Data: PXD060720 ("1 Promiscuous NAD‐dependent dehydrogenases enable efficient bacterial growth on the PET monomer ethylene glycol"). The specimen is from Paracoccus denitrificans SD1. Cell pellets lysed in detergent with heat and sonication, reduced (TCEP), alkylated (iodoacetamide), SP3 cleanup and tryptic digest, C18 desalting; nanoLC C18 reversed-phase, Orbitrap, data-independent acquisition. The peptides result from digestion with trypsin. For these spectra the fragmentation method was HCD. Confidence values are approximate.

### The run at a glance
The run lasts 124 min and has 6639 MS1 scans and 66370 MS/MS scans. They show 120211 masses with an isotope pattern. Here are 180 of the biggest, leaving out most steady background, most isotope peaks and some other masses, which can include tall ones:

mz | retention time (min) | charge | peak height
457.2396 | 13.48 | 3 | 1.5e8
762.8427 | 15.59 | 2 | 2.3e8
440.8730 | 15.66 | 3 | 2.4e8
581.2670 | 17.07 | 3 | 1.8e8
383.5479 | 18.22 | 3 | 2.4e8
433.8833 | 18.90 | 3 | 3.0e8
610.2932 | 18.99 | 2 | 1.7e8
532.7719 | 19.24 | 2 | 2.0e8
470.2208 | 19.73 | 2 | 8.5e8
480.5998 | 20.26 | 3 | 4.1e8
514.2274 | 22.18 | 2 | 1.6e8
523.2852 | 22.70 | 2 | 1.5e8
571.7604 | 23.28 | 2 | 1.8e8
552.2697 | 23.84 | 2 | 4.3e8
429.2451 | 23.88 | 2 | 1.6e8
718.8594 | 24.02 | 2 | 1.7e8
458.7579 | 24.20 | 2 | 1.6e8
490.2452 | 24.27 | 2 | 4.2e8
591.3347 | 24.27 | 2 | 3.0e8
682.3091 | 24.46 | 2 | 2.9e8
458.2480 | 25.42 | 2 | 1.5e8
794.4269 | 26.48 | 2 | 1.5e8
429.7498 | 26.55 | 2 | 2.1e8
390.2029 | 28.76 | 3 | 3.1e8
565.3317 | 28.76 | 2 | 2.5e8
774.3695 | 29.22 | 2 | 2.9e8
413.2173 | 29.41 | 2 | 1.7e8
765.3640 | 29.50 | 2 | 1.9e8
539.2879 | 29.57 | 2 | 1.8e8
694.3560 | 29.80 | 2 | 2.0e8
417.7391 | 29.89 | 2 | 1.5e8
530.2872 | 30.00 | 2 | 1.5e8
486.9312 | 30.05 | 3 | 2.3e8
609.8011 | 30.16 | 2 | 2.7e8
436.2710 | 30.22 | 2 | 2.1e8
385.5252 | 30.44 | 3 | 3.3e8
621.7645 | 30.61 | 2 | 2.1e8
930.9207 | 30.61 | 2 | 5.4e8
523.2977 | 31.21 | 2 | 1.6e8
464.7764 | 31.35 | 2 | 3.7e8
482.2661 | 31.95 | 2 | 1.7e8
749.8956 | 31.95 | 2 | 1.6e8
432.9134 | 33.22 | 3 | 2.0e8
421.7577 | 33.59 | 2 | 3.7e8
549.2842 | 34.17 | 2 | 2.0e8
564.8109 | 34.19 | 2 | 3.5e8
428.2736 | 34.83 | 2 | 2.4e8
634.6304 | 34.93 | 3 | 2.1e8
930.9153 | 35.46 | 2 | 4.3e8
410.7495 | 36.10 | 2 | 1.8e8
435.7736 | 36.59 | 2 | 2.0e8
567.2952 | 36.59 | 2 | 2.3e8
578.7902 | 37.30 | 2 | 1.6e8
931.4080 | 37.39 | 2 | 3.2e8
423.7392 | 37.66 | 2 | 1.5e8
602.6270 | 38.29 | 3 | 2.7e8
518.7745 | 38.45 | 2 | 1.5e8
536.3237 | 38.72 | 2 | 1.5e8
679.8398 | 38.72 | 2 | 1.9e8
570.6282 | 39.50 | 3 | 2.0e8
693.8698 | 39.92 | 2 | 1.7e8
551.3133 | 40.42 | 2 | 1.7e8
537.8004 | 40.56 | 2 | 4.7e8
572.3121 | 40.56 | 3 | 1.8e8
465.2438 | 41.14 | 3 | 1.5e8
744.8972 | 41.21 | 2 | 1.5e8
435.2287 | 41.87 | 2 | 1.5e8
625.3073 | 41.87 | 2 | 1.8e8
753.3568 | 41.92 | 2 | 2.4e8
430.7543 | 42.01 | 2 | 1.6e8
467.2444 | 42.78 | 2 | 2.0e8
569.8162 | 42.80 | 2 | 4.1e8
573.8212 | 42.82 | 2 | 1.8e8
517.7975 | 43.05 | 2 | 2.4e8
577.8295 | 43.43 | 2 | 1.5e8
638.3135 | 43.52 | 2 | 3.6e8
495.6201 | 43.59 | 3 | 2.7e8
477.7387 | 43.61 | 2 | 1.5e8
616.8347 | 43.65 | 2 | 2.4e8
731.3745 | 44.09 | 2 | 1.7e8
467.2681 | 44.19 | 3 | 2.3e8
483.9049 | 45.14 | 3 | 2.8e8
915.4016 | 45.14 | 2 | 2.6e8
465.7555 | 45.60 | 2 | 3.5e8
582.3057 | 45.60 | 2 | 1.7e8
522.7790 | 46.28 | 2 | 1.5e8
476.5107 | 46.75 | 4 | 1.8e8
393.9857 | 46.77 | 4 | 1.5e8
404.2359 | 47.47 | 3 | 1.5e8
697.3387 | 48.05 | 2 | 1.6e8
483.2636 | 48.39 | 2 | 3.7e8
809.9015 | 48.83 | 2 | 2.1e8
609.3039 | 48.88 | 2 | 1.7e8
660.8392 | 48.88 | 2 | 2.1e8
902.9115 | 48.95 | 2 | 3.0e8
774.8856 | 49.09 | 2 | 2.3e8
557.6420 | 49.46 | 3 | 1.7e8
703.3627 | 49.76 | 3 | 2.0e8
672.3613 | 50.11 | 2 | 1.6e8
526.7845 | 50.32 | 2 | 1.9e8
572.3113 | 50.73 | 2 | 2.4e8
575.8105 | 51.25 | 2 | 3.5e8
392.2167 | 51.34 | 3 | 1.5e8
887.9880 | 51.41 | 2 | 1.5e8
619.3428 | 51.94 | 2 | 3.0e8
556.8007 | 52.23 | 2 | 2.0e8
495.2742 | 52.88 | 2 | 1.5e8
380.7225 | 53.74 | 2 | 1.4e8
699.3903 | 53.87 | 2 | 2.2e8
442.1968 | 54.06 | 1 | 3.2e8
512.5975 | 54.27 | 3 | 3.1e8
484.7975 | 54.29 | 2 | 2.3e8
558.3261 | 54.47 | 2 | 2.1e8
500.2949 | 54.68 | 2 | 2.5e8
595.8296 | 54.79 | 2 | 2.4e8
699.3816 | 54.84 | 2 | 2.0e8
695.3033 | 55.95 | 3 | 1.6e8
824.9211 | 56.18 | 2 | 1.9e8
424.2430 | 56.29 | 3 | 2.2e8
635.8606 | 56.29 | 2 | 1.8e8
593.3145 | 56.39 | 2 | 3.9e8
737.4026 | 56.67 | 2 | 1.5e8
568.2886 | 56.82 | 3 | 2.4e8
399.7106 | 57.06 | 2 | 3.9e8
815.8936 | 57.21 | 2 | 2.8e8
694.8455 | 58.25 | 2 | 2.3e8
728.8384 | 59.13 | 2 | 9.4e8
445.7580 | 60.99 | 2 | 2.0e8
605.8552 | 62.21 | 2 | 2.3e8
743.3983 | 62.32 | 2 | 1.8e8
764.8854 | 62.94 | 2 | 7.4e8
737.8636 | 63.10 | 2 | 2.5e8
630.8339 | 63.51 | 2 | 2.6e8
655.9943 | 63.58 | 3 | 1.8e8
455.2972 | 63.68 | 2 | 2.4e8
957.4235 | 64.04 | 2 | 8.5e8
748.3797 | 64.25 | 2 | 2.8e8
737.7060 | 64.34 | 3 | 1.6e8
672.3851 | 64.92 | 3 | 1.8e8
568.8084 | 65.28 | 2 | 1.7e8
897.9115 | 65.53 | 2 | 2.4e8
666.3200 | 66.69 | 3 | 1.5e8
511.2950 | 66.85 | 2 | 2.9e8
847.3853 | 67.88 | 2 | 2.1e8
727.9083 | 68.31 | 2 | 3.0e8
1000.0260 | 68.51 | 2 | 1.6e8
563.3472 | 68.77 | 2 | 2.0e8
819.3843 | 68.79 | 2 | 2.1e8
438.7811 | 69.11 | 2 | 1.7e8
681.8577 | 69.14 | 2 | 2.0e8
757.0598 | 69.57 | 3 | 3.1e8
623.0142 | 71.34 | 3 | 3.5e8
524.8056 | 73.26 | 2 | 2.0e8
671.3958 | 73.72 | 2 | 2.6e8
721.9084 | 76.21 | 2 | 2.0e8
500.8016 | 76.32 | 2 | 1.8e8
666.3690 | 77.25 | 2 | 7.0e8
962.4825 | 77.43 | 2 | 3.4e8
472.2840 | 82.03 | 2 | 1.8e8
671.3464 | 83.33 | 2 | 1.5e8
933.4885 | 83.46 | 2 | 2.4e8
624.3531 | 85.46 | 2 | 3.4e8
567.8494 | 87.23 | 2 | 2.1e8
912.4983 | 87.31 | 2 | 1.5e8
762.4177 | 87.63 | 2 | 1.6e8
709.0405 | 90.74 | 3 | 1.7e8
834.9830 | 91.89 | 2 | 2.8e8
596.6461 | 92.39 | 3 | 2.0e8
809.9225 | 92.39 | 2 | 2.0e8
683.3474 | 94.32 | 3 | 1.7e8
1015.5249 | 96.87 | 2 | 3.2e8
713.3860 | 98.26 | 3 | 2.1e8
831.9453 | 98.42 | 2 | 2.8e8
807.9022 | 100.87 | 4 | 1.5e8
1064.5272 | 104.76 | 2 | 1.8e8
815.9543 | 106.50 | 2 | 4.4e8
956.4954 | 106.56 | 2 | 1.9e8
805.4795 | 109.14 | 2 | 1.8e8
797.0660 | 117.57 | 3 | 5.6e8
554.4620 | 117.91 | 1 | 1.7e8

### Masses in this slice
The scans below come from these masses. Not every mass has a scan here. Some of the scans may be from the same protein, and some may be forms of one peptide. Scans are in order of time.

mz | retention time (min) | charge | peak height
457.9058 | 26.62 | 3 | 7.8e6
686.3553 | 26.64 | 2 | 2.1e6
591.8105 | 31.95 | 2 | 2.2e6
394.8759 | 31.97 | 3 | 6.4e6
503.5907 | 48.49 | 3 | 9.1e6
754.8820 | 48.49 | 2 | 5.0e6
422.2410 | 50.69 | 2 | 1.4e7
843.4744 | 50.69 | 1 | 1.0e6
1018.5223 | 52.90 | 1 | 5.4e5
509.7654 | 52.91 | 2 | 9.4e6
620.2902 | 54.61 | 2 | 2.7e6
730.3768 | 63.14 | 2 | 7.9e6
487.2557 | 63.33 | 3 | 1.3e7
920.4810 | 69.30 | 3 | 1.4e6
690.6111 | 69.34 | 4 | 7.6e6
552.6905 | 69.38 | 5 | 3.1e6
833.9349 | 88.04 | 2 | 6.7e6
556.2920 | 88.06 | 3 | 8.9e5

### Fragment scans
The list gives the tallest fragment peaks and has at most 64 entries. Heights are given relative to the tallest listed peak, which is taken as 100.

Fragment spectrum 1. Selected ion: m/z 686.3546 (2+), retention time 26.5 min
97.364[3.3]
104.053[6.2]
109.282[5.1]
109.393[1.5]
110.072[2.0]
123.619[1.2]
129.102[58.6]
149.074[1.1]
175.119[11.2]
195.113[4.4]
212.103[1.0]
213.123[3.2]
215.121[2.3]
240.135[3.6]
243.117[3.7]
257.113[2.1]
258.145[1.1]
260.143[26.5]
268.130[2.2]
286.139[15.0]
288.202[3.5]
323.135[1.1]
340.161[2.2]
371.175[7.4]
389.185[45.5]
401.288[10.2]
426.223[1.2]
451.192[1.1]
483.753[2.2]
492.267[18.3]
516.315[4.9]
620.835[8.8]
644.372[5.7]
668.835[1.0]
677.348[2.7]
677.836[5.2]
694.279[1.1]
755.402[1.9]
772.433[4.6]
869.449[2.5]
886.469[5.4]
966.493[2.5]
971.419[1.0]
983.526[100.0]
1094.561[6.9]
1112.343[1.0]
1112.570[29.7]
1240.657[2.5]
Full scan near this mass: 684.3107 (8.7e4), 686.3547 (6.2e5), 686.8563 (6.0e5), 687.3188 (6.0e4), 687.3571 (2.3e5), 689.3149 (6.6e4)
Shortlist: {"MKEPNQQDLIR": "confident, 99%"}
Peak assignments: 104.053 -> immonium M; 175.119 -> y1; 212.103 -> PN internal; 240.135 -> KE-H2O internal; 243.117 -> b2-NH3; 258.145 -> KE internal; 260.143 -> b2; 288.202 -> y2; 340.161 -> PNQ internal; 371.175 -> b3-H2O; 389.185 -> b3; 401.288 -> y3; 483.753 -> y8-NH3++; 492.267 -> y8++; 516.315 -> y4; 620.835 -> y10++; 644.372 -> y5; 677.348 -> parent-H2O++; 677.836 -> parent-NH3++; 755.402 -> y6-NH3; 772.433 -> y6; 869.449 -> y7-NH3; 886.469 -> y7; 966.493 -> y8-NH3; 971.419 -> b8; 983.526 -> y8; 1094.561 -> y9-H2O; 1112.570 -> y9; 1240.657 -> y10

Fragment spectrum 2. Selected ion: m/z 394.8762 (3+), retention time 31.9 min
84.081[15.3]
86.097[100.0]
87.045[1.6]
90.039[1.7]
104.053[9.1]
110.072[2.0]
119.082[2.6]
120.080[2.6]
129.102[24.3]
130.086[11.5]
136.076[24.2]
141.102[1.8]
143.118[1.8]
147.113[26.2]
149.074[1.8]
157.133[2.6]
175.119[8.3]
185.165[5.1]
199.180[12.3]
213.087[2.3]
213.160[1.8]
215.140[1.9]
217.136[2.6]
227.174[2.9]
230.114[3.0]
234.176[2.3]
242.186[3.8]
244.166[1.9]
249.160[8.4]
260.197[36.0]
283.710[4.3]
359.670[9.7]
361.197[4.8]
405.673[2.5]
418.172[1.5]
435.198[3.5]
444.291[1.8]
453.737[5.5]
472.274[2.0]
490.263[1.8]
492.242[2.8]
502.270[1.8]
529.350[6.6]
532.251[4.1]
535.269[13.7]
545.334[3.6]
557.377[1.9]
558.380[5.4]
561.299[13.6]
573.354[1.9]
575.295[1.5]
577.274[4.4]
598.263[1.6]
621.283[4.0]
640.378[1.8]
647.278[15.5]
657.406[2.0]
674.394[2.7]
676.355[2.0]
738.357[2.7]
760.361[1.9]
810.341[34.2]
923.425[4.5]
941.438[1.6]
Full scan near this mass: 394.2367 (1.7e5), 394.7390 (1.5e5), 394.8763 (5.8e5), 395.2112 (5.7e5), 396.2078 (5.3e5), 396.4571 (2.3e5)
Shortlist: {"LYDRYPDLK": "confident, 99%"}
Peak assignments: 84.081 -> immonium K-NH3; 86.097 -> immonium L/I; 129.102 -> y1-H2O; 130.086 -> y1-NH3; 136.076 -> immonium Y; 147.113 -> y1; 213.087 -> PD internal; 242.186 -> y2-H2O; 249.160 -> a2; 260.197 -> y2; 435.198 -> YDR internal; 453.737 -> y7++; 472.274 -> y4; 532.251 -> DRYP internal; 535.269 -> y8++; 598.263 -> YDRY internal; 923.425 -> b7

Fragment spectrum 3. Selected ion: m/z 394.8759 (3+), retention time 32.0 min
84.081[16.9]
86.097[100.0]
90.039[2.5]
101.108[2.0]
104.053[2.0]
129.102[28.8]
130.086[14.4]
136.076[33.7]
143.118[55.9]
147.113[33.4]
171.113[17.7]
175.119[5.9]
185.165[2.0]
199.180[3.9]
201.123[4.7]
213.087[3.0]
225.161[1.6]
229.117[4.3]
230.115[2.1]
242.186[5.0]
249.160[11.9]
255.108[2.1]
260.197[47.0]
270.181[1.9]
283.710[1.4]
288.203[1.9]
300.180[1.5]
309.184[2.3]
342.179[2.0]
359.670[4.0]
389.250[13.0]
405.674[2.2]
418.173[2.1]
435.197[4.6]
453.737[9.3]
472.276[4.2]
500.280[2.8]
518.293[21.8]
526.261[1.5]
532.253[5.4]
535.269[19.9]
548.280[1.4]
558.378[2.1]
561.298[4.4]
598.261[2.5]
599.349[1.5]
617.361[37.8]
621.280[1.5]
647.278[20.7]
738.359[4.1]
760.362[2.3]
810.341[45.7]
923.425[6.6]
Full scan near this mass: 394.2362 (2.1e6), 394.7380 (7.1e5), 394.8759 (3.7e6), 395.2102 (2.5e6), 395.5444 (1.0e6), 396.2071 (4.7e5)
Same precursor as scan 2 and at about the same time. The peaks in common include scan 2's b7, y1, y2, y4, y7++ and y8++.
Shortlist: {"LYDRYPDLK": "confident, 99%"}
Peak assignments: 84.081 -> immonium K-NH3; 86.097 -> immonium L/I; 101.108 -> immonium K; 129.102 -> y1-H2O; 130.086 -> y1-NH3; 136.076 -> immonium Y; 147.113 -> y1; 201.123 -> DL-CO internal; 213.087 -> PD internal; 229.117 -> DL internal; 242.186 -> y2-H2O; 249.160 -> a2; 260.197 -> y2; 435.197 -> YDR internal; 453.737 -> y7++; 472.276 -> y4; 526.261 -> y8-H2O++; 532.253 -> DRYP internal; 535.269 -> y8++; 548.280 -> b4; 598.261 -> YDRY internal; 923.425 -> b7

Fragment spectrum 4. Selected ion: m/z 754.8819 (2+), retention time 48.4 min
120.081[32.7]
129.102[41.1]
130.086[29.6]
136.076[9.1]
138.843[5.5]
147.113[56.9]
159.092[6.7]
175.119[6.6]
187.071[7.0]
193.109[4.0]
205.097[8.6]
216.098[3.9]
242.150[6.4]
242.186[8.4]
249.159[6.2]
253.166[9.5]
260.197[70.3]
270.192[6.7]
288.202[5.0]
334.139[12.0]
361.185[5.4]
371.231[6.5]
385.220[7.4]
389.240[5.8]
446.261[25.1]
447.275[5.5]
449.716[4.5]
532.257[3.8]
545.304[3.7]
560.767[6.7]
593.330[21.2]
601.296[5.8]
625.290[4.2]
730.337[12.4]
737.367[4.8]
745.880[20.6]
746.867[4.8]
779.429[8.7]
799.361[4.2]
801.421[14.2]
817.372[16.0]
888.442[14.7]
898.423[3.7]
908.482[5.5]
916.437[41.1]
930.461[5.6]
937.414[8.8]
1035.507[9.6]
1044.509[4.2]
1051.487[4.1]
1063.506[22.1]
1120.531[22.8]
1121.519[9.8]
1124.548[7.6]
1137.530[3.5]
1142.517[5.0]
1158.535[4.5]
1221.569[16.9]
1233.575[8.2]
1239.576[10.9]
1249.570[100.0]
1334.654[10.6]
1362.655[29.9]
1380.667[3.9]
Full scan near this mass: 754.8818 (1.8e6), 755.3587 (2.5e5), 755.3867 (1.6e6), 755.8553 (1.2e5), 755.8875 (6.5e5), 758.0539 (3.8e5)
Shortlist: {"IRDSEESVFGELK": "confident, 99%"}
Peak assignments: 120.081 -> immonium F; 129.102 -> y1-H2O; 130.086 -> y1-NH3; 147.113 -> y1; 187.071 -> GE internal; 242.186 -> y2-H2O; 253.166 -> b2-NH3; 260.197 -> y2; 270.192 -> b2; 334.139 -> FGE internal; 371.231 -> y3-H2O; 385.220 -> b3; 389.240 -> y3; 446.261 -> y4; 449.716 -> b8-H2O++; 532.257 -> b9++; 560.767 -> b10++; 593.330 -> y5; 601.296 -> b5; 625.290 -> b11++; 730.337 -> b6; 745.880 -> parent-H2O++; 779.429 -> y7; 799.361 -> b7-H2O; 817.372 -> b7; 888.442 -> a8; 898.423 -> b8-H2O; 908.482 -> y8; 916.437 -> b8; 1035.507 -> a9; 1063.506 -> b9; 1120.531 -> b10; 1124.548 -> y10; 1221.569 -> y11-H2O; 1239.576 -> y11; 1249.570 -> b11; 1334.654 -> a12; 1362.655 -> b12
Looks chimeric with: FGFNNEGAQAIADR [z=2] - 175.119 -> y1; 205.097 -> b2; 361.185 -> y3; 545.304 -> y5; 801.421 -> y8; 930.461 -> y9; 1044.509 -> y10

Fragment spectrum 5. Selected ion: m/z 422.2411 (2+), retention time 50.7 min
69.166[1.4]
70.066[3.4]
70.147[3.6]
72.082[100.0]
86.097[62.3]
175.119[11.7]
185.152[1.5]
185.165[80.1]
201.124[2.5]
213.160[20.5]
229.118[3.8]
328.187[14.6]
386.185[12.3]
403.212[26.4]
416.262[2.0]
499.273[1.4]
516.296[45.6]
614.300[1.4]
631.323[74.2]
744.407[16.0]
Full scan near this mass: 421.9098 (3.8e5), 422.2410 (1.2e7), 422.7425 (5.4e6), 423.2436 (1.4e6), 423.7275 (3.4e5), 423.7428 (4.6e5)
Shortlist: {"VLDLPMR": "confident, 99%"}
Peak assignments: 70.066 -> immonium P; 72.082 -> immonium V; 86.097 -> immonium L/I; 175.119 -> y1; 185.165 -> a2; 201.124 -> LD-CO internal; 213.160 -> b2; 229.118 -> LD internal; 328.187 -> b3; 386.185 -> y3-NH3; 403.212 -> y3; 499.273 -> y4-NH3; 516.296 -> y4; 614.300 -> y5-NH3; 631.323 -> y5; 744.407 -> y6

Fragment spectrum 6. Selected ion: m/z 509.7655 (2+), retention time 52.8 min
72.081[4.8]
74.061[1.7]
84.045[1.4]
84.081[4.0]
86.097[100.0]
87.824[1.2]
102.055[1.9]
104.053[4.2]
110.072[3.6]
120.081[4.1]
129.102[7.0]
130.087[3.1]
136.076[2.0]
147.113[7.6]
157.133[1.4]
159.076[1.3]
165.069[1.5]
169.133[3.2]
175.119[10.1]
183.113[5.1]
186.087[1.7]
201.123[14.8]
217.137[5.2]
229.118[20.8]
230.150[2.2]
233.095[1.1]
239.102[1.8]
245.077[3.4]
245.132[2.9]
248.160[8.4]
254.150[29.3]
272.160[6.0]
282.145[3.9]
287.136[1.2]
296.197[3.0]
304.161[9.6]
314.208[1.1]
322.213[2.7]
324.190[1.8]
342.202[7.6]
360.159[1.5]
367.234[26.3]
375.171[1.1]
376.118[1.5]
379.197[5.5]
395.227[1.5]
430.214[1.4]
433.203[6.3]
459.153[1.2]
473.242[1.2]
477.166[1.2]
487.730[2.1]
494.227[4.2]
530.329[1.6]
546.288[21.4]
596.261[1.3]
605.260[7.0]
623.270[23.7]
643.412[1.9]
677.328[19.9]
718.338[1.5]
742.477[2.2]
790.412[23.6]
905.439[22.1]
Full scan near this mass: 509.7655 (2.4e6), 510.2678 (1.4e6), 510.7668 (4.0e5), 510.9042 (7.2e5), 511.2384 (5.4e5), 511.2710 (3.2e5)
Shortlist: {"IDLMLEER": "confident, 99%"}
Peak assignments: 84.045 -> immonium E-H2O; 86.097 -> immonium L/I; 102.055 -> immonium E; 104.053 -> immonium M; 175.119 -> y1; 201.123 -> a2; 217.137 -> LM-CO internal; 229.118 -> b2; 245.132 -> LM internal; 287.136 -> y2-NH3; 304.161 -> y2; 314.208 -> a3; 324.190 -> b3-H2O; 342.202 -> b3; 360.159 -> DLM internal; 433.203 -> y3; 473.242 -> b4; 546.288 -> y4; 677.328 -> y5; 790.412 -> y6; 905.439 -> y7

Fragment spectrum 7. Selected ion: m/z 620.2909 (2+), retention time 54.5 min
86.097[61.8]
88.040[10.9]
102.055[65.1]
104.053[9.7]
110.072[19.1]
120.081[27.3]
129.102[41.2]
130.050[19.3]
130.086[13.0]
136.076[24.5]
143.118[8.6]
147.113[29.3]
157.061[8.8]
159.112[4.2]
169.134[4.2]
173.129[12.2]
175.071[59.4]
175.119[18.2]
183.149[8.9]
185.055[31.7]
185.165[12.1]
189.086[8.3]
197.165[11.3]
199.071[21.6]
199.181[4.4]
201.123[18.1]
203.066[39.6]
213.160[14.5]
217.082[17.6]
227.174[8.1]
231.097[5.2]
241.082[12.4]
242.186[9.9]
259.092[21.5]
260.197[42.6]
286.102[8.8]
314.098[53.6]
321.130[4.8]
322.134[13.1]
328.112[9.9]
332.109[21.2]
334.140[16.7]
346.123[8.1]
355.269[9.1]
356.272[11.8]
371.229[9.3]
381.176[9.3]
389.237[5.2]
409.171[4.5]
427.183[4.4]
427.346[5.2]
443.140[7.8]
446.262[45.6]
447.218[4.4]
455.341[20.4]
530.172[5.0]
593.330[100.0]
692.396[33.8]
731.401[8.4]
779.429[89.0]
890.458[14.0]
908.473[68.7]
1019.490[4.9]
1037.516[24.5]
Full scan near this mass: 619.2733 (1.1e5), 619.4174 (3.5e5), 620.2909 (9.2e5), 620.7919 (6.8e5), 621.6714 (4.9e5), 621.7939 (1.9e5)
Compared with scan 4, the neutral mass is about 269.18 Da lighter. Shared peaks include scan 4's y1, y2, y3, y4, y5, y7 and y8. Moved by the same mass: that scan's b5 to 332.109 (b3 here).
Shortlist: {"DSEESVFGELK": "confident, 99%"}
Peak assignments: 86.097 -> immonium L/I; 88.040 -> a1; 102.055 -> immonium E; 120.081 -> immonium F; 129.102 -> y1-H2O; 130.086 -> y1-NH3; 147.113 -> y1; 175.071 -> a2; 185.055 -> b2-H2O; 189.086 -> SE-CO internal; 199.071 -> SE-H2O internal; 203.066 -> b2; 217.082 -> SE internal; 231.097 -> EE-CO internal; 241.082 -> EE-H2O internal; 242.186 -> y2-H2O; 259.092 -> EE internal; 260.197 -> y2; 314.098 -> b3-H2O; 328.112 -> SEE-H2O internal; 332.109 -> b3; 334.140 -> FGE internal; 346.123 -> SEE internal; 371.229 -> y3-H2O; 389.237 -> y3; 443.140 -> b4-H2O; 446.262 -> y4; 530.172 -> b5-H2O; 593.330 -> y5; 692.396 -> y6; 779.429 -> y7; 890.458 -> y8-H2O; 908.473 -> y8; 1037.516 -> y9

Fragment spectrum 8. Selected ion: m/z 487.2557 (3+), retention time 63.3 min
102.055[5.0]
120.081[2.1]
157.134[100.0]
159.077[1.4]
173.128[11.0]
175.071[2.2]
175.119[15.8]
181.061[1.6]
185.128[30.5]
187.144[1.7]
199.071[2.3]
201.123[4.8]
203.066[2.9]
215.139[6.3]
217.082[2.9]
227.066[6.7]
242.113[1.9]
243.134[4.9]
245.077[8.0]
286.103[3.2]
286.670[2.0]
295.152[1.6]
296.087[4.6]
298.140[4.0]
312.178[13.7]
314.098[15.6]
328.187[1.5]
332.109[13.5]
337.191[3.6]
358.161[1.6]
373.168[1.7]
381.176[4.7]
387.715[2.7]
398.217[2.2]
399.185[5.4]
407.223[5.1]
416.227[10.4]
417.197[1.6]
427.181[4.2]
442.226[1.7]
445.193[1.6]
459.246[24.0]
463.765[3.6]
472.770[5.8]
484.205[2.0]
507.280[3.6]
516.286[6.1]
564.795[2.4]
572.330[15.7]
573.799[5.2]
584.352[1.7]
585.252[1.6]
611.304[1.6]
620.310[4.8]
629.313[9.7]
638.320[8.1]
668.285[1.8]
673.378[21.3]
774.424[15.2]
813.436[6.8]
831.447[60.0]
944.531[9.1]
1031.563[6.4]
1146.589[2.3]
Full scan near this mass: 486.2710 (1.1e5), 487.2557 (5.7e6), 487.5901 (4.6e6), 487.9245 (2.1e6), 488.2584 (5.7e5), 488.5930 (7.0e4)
Shortlist: {"ALEDSLGTTLFHR": "confident, 99%"}
Peak assignments: 102.055 -> immonium E; 120.081 -> immonium F; 157.134 -> a2; 159.077 -> GT internal; 173.128 -> SL-CO internal; 175.071 -> DS-CO internal; 175.119 -> y1; 185.128 -> b2; 187.144 -> TL-CO internal; 201.123 -> SL internal; 203.066 -> DS internal; 215.139 -> TL internal; 217.082 -> ED-CO internal; 227.066 -> ED-H2O internal; 243.134 -> LE internal; 245.077 -> ED internal; 286.670 -> y4++; 295.152 -> y2-NH3; 312.178 -> y2; 314.098 -> EDS-H2O internal; 328.187 -> y5-H2O++; 332.109 -> EDS internal; 337.191 -> y5++; 358.161 -> LED internal; 387.715 -> y6++; 398.217 -> LFH internal; 407.223 -> y7-H2O++; 416.227 -> y7++; 445.193 -> LEDS internal; 459.246 -> y3; 463.765 -> y8-H2O++; 472.770 -> y8++; 507.280 -> y9-H2O++; 516.286 -> y9++; 564.795 -> y10-H2O++; 572.330 -> y4; 573.799 -> y10++; 611.304 -> b6-H2O; 629.313 -> b6; 638.320 -> y11++; 673.378 -> y5; 774.424 -> y6; 813.436 -> y7-H2O; 831.447 -> y7; 944.531 -> y8; 1031.563 -> y9; 1146.589 -> y10

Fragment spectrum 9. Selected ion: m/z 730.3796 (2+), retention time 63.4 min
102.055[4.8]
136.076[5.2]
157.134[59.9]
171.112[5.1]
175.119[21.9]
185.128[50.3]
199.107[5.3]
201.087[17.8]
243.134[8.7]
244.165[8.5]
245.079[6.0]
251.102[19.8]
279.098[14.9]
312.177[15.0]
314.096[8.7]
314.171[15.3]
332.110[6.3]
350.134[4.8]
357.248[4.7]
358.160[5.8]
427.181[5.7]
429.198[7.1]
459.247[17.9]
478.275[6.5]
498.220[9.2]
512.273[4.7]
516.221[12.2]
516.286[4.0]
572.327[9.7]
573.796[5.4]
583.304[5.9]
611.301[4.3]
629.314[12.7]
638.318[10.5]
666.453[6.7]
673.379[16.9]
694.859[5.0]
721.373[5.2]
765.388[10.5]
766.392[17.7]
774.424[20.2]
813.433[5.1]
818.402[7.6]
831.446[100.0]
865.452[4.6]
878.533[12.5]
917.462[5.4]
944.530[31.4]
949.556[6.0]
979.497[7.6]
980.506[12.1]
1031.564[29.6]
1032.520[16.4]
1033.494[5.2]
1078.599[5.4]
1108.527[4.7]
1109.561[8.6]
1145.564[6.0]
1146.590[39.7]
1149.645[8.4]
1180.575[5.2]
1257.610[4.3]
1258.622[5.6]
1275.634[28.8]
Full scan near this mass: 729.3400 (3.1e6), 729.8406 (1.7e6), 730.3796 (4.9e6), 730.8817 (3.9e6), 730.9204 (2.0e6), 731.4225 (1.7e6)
The same neutral mass as scan 8, at another charge and at about the same time. The peaks in common include that scan's y6, y7, y8, y9, y9++, y10, y10++ and y11++.
Shortlist: {"ALEDSLGTTLFHR": "confident, 99%"}
Peak assignments: 102.055 -> immonium E; 157.134 -> a2; 171.112 -> LG internal; 175.119 -> y1; 185.128 -> b2; 243.134 -> LE internal; 245.079 -> ED internal; 312.177 -> y2; 314.096 -> EDS-H2O internal; 314.171 -> b3; 332.110 -> EDS internal; 358.160 -> LED internal; 429.198 -> b4; 459.247 -> y3; 498.220 -> b5-H2O; 516.286 -> y9++; 572.327 -> y4; 573.796 -> y10++; 611.301 -> b6-H2O; 629.314 -> b6; 638.318 -> y11++; 673.379 -> y5; 694.859 -> y12++; 721.373 -> parent-H2O++; 774.424 -> y6; 813.433 -> y7-H2O; 831.446 -> y7; 944.530 -> y8; 1031.564 -> y9; 1146.590 -> y10; 1257.610 -> y11-H2O; 1258.622 -> y11-H2O isotope; 1275.634 -> y11
Looks chimeric with: TPIAEAPDPVILPK [z=2] - 199.107 -> b2; 244.165 -> y2; 357.248 -> y3; 512.273 -> b5; 666.453 -> y6; 878.533 -> y8; 1149.645 -> y11

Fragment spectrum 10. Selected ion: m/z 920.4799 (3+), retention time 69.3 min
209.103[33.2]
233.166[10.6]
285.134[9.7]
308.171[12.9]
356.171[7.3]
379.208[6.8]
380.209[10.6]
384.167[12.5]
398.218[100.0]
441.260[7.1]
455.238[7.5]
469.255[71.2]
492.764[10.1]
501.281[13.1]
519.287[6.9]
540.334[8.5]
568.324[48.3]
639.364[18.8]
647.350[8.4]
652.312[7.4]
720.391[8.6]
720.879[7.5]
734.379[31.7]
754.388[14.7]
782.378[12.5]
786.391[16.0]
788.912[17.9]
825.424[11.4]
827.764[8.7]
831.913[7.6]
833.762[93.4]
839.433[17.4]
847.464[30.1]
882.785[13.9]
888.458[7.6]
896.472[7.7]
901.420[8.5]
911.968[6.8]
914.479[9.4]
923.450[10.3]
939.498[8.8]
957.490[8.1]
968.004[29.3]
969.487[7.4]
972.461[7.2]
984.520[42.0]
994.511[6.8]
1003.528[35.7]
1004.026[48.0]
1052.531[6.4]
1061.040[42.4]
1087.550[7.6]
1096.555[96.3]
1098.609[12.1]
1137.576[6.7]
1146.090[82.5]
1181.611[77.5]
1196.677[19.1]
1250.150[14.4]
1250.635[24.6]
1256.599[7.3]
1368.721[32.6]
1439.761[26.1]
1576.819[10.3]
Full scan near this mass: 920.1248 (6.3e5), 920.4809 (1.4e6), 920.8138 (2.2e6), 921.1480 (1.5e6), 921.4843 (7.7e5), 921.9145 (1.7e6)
Shortlist: {"IFHAVADAGSLTHAGDVLHLSQSAVSR": "confident, 99%"}
Peak assignments: 209.103 -> HA internal; 233.166 -> a2; 285.134 -> FH internal; 308.171 -> HAV internal; 356.171 -> FHA internal; 379.208 -> HAVA internal; 380.209 -> b3-H2O; 398.218 -> b3; 441.260 -> a4; 455.238 -> FHAV internal; 469.255 -> b4; 492.764 -> y9++; 501.281 -> y5-H2O; 519.287 -> y5; 568.324 -> b5; 639.364 -> b6; 647.350 -> y6; 720.391 -> y14++; 734.379 -> y7; 754.388 -> b7; 782.378 -> b16++; 788.912 -> y15++; 825.424 -> b8; 831.913 -> b17++; 833.762 -> y25+++; 839.433 -> y16++; 847.464 -> y8; 882.785 -> y26+++; 888.458 -> b18++; 914.479 -> parent-H2O+++; 939.498 -> y18++; 968.004 -> y19++; 969.487 -> b10; 984.520 -> y9; 994.511 -> y20-H2O++; 1003.528 -> y20++; 1004.026 -> y20++ isotope; 1052.531 -> y21-NH3++; 1061.040 -> y21++; 1087.550 -> y22-H2O++; 1096.555 -> y22++; 1137.576 -> y23-NH3++; 1146.090 -> y23++; 1181.611 -> y24++; 1196.677 -> y11; 1250.150 -> y25++; 1368.721 -> y13; 1439.761 -> y14; 1576.819 -> y15

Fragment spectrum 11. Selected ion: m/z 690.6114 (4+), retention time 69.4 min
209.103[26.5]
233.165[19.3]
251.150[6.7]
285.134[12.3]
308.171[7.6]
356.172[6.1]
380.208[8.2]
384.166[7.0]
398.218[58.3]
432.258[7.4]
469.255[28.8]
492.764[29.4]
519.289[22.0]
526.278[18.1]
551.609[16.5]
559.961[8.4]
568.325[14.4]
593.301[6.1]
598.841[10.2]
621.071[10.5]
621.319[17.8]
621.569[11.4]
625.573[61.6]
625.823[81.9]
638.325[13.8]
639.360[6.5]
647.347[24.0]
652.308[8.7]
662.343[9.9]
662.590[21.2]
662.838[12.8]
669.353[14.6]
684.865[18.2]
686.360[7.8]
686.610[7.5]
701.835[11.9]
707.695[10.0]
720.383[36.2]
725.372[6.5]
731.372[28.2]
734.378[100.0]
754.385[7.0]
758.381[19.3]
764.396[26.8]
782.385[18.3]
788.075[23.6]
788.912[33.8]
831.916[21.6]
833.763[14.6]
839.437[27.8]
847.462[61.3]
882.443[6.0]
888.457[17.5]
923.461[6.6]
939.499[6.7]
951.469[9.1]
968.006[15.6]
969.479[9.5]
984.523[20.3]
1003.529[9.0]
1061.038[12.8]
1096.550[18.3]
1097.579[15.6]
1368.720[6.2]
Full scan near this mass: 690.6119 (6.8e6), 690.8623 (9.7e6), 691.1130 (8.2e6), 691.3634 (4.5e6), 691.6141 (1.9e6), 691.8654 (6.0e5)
Same neutral mass as scan 10, at another charge and at about the same time. Shared peaks include that scan's y15++, y16++, y18++, y19++, y20++, y21++, y22++ and y25+++.
Shortlist: {"IFHAVADAGSLTHAGDVLHLSQSAVSR": "confident, 99%"}
Peak assignments: 209.103 -> HA internal; 233.165 -> a2; 251.150 -> LH internal; 285.134 -> FH internal; 308.171 -> HAV internal; 356.172 -> FHA internal; 380.208 -> b3-H2O; 398.218 -> b3; 432.258 -> y4; 469.255 -> b4; 492.764 -> y9++; 519.289 -> y5; 526.278 -> y15+++; 559.961 -> y16+++; 568.325 -> b5; 598.841 -> y11++; 625.573 -> y25++++; 625.823 -> y25++++ isotope; 638.325 -> b19+++; 639.360 -> b6; 647.347 -> y6; 662.343 -> y26++++; 662.590 -> y26++++ isotope; 662.838 -> y26++++ 2nd isotope; 669.353 -> y20+++; 684.865 -> y13++; 686.360 -> parent-NH3++++; 686.610 -> parent-NH3++++ isotope; 707.695 -> y21+++; 720.383 -> y14++; 731.372 -> y22+++; 734.378 -> y7; 754.385 -> b7; 764.396 -> y23+++; 782.385 -> b16++; 788.075 -> y24+++; 788.912 -> y15++; 831.916 -> b17++; 833.763 -> y25+++; 839.437 -> y16++; 847.462 -> y8; 882.443 -> b9; 888.457 -> b18++; 939.499 -> y18++; 951.469 -> b10-H2O; 968.006 -> y19++; 969.479 -> b10; 984.523 -> y9; 1003.529 -> y20++; 1061.038 -> y21++; 1096.550 -> y22++; 1368.720 -> y13

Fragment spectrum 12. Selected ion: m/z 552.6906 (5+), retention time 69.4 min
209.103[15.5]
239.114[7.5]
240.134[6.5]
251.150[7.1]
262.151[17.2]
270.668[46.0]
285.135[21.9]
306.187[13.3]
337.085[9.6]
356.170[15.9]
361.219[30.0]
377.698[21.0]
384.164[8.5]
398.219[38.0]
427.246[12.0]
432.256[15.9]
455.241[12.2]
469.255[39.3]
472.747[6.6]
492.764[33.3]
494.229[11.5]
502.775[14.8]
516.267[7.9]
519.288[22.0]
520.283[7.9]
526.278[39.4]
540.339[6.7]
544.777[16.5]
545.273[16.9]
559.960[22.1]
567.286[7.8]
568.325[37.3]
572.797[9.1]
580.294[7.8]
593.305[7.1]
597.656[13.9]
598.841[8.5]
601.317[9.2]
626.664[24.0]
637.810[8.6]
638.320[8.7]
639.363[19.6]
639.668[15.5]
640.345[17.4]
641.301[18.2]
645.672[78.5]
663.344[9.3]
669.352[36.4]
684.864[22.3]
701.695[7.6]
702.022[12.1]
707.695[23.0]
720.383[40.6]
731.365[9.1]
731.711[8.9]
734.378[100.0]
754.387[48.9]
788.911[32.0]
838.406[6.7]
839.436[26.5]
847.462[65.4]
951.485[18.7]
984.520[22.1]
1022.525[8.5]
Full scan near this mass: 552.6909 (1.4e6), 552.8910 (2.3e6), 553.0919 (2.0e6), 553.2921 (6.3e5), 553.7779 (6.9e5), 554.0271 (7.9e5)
Same neutral mass as scan 11, at another charge and at about the same time. Shared peaks include that scan's y14++, y15++, y15+++, y16++, y16+++, y20+++, y21+++ and y22+++.
Shortlist: {"IFHAVADAGSLTHAGDVLHLSQSAVSR": "confident, 99%"}
Peak assignments: 209.103 -> HA internal; 239.114 -> TH internal; 251.150 -> LH internal; 262.151 -> y2; 285.135 -> FH internal; 356.170 -> FHA internal; 361.219 -> y3; 377.698 -> b7++; 398.219 -> b3; 432.256 -> y4; 455.241 -> FHAV internal; 469.255 -> b4; 492.764 -> y9++; 519.288 -> y5; 526.278 -> y15+++; 559.960 -> y16+++; 568.325 -> b5; 597.656 -> y17+++; 598.841 -> y11++; 626.664 -> y18+++; 638.320 -> b19+++; 639.363 -> b6; 645.672 -> y19+++; 669.352 -> y20+++; 684.864 -> y13++; 707.695 -> y21+++; 720.383 -> y14++; 731.365 -> y22+++; 734.378 -> y7; 754.387 -> b7; 788.911 -> y15++; 839.436 -> y16++; 847.462 -> y8; 984.520 -> y9

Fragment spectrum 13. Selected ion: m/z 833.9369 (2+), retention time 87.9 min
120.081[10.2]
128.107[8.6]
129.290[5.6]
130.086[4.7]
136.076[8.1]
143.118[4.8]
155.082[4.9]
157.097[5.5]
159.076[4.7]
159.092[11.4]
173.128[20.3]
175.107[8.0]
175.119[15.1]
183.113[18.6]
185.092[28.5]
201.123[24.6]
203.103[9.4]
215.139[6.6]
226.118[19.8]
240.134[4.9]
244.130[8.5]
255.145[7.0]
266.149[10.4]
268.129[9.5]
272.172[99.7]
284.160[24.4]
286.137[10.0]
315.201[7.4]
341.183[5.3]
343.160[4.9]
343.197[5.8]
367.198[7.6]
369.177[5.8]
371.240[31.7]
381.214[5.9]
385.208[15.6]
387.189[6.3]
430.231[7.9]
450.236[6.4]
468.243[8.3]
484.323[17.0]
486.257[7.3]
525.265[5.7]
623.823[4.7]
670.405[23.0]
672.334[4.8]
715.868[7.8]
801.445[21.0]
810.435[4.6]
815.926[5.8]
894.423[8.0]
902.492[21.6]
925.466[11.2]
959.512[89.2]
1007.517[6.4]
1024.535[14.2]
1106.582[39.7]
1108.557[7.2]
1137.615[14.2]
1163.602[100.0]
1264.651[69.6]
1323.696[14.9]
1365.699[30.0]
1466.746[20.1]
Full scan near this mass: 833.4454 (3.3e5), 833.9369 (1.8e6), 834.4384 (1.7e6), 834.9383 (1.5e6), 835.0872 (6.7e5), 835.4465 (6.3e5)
Shortlist: {"VTTTTGFGTMWLVPR": "confident, 99%"}
Peak assignments: 120.081 -> immonium F; 159.076 -> TG internal; 159.092 -> immonium W; 173.128 -> a2; 175.107 -> TT-CO internal; 175.119 -> y1; 183.113 -> b2-H2O; 185.092 -> TT-H2O internal; 201.123 -> b2; 203.103 -> TT internal; 255.145 -> y2-NH3; 272.172 -> y2; 284.160 -> b3-H2O; 371.240 -> y3; 385.208 -> b4-H2O; 484.323 -> y4; 486.257 -> b5-H2O; 623.823 -> y11-H2O++; 670.405 -> y5; 801.445 -> y6; 902.492 -> y7; 959.512 -> y8; 1106.582 -> y9; 1163.602 -> y10; 1264.651 -> y11; 1365.699 -> y12; 1466.746 -> y13

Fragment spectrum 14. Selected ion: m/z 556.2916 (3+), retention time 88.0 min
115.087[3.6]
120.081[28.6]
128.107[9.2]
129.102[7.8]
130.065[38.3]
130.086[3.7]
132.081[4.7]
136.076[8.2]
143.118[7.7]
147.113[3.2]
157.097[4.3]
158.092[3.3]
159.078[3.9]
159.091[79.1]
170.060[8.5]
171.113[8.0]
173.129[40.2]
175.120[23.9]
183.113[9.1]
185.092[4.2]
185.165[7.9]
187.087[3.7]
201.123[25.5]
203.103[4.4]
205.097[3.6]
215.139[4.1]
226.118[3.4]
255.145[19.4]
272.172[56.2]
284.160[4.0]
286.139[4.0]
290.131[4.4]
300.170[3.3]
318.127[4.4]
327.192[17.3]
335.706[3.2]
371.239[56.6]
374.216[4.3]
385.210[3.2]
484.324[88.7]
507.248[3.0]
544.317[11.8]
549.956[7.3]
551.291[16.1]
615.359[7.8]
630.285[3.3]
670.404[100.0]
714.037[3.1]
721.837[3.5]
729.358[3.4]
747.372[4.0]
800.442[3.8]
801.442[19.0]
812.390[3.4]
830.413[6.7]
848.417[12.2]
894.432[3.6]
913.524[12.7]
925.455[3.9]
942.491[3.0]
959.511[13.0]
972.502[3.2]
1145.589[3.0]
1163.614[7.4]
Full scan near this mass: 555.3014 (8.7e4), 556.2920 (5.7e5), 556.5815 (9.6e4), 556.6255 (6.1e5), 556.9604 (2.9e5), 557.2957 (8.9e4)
The same neutral mass as scan 13, at another charge and at about the same time. Recurring here: scan 13's y1, y2, y3, y4, y5, y6, y8 and y10.
Shortlist: {"VTTTTGFGTMWLVPR": "confident, 99%"}
Peak assignments: 120.081 -> immonium F; 158.092 -> y1-NH3; 159.078 -> TG internal; 159.091 -> immonium W; 173.129 -> a2; 175.120 -> y1; 183.113 -> b2-H2O; 185.092 -> TT-H2O internal; 201.123 -> b2; 203.103 -> TT internal; 205.097 -> GF internal; 255.145 -> y2-NH3; 272.172 -> y2; 284.160 -> b3-H2O; 290.131 -> MW-CO internal; 300.170 -> WL internal; 318.127 -> MW internal; 327.192 -> y5-NH3++; 335.706 -> y5++; 371.239 -> y3; 385.210 -> b4-H2O; 484.324 -> y4; 670.404 -> y5; 747.372 -> b8-H2O; 801.442 -> y6; 848.417 -> b9-H2O; 942.491 -> y8-NH3; 959.511 -> y8; 1145.589 -> y10-H2O; 1163.614 -> y10

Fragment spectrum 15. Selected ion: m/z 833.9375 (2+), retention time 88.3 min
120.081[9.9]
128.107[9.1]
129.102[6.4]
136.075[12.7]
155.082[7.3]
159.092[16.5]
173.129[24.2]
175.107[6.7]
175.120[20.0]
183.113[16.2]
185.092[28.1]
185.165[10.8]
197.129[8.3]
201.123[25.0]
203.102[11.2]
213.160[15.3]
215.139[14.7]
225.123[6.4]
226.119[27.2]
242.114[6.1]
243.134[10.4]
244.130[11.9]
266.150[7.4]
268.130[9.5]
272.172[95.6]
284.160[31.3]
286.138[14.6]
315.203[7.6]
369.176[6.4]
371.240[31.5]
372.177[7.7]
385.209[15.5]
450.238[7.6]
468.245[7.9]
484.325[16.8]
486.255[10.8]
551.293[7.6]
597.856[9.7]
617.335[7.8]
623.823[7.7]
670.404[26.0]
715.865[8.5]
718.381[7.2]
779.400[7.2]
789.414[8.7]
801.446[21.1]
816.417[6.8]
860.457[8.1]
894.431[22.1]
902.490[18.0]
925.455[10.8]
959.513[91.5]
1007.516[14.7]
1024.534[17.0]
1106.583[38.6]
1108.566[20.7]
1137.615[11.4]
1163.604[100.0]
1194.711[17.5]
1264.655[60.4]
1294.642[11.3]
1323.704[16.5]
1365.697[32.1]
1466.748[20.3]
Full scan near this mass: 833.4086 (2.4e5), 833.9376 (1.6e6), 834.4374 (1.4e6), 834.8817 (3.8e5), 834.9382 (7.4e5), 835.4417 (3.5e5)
Same precursor as scan 13 and at about the same time. Recurring here: scan 13's y6, y7, y8, y9, y10, y11, y12 and y13.
Shortlist: {"VTTTTGFGTMWLVPR": "confident, 99%"}
Peak assignments: 120.081 -> immonium F; 159.092 -> immonium W; 173.129 -> a2; 175.107 -> TT-CO internal; 175.120 -> y1; 183.113 -> b2-H2O; 185.092 -> TT-H2O internal; 185.165 -> LV-CO internal; 197.129 -> VP internal; 201.123 -> b2; 203.102 -> TT internal; 213.160 -> LV internal; 272.172 -> y2; 284.160 -> b3-H2O; 371.240 -> y3; 385.209 -> b4-H2O; 484.325 -> y4; 486.255 -> b5-H2O; 623.823 -> y11-H2O++; 670.404 -> y5; 801.446 -> y6; 902.490 -> y7; 959.513 -> y8; 1106.583 -> y9; 1163.604 -> y10; 1264.655 -> y11; 1365.697 -> y12; 1466.748 -> y13

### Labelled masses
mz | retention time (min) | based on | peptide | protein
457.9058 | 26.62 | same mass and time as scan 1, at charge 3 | MKEPNQQDLIR | Transcriptional regulator, LysR family (A1B944)
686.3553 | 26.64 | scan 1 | MKEPNQQDLIR | Transcriptional regulator, LysR family (A1B944)
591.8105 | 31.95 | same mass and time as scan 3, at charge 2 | LYDRYPDLK | Transcriptional regulator, LysR family (A1B944)
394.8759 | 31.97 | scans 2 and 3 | LYDRYPDLK | Transcriptional regulator, LysR family (A1B944)
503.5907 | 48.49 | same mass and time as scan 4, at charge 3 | IRDSEESVFGELK | Transcriptional regulator, LysR family (A1B944)
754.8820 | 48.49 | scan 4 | IRDSEESVFGELK | Transcriptional regulator, LysR family (A1B944)
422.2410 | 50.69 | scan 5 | VLDLPMR | Transcriptional regulator, LysR family (A1B944)
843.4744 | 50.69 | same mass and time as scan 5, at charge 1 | VLDLPMR | Transcriptional regulator, LysR family (A1B944)
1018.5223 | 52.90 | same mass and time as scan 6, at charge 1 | IDLMLEER | Transcriptional regulator, LysR family (A1B944)
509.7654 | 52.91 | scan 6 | IDLMLEER | Transcriptional regulator, LysR family (A1B944)
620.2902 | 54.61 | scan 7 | DSEESVFGELK | Transcriptional regulator, LysR family (A1B944)
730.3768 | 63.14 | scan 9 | ALEDSLGTTLFHR | Transcriptional regulator, LysR family (A1B944)
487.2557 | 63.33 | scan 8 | ALEDSLGTTLFHR | Transcriptional regulator, LysR family (A1B944)
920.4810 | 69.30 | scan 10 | IFHAVADAGSLTHAGDVLHLSQSAVSR | Transcriptional regulator, LysR family (A1B944)
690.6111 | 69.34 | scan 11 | IFHAVADAGSLTHAGDVLHLSQSAVSR | Transcriptional regulator, LysR family (A1B944)
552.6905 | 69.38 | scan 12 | IFHAVADAGSLTHAGDVLHLSQSAVSR | Transcriptional regulator, LysR family (A1B944)
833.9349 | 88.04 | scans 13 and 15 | VTTTTGFGTMWLVPR | Transcriptional regulator, LysR family (A1B944)
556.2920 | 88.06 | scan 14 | VTTTTGFGTMWLVPR | Transcriptional regulator, LysR family (A1B944)

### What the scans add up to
- Scans 1, 2, 3, 4, 5, 6, 7, 8, 9, 10, 11, 12, 13, 14 and 15: 9 peptides of Transcriptional regulator, LysR family (Pden_3972, A1B944). These scans cover residues 15-41, 45-57, 89-116, 120-143 and 151-161 of its 313 residues.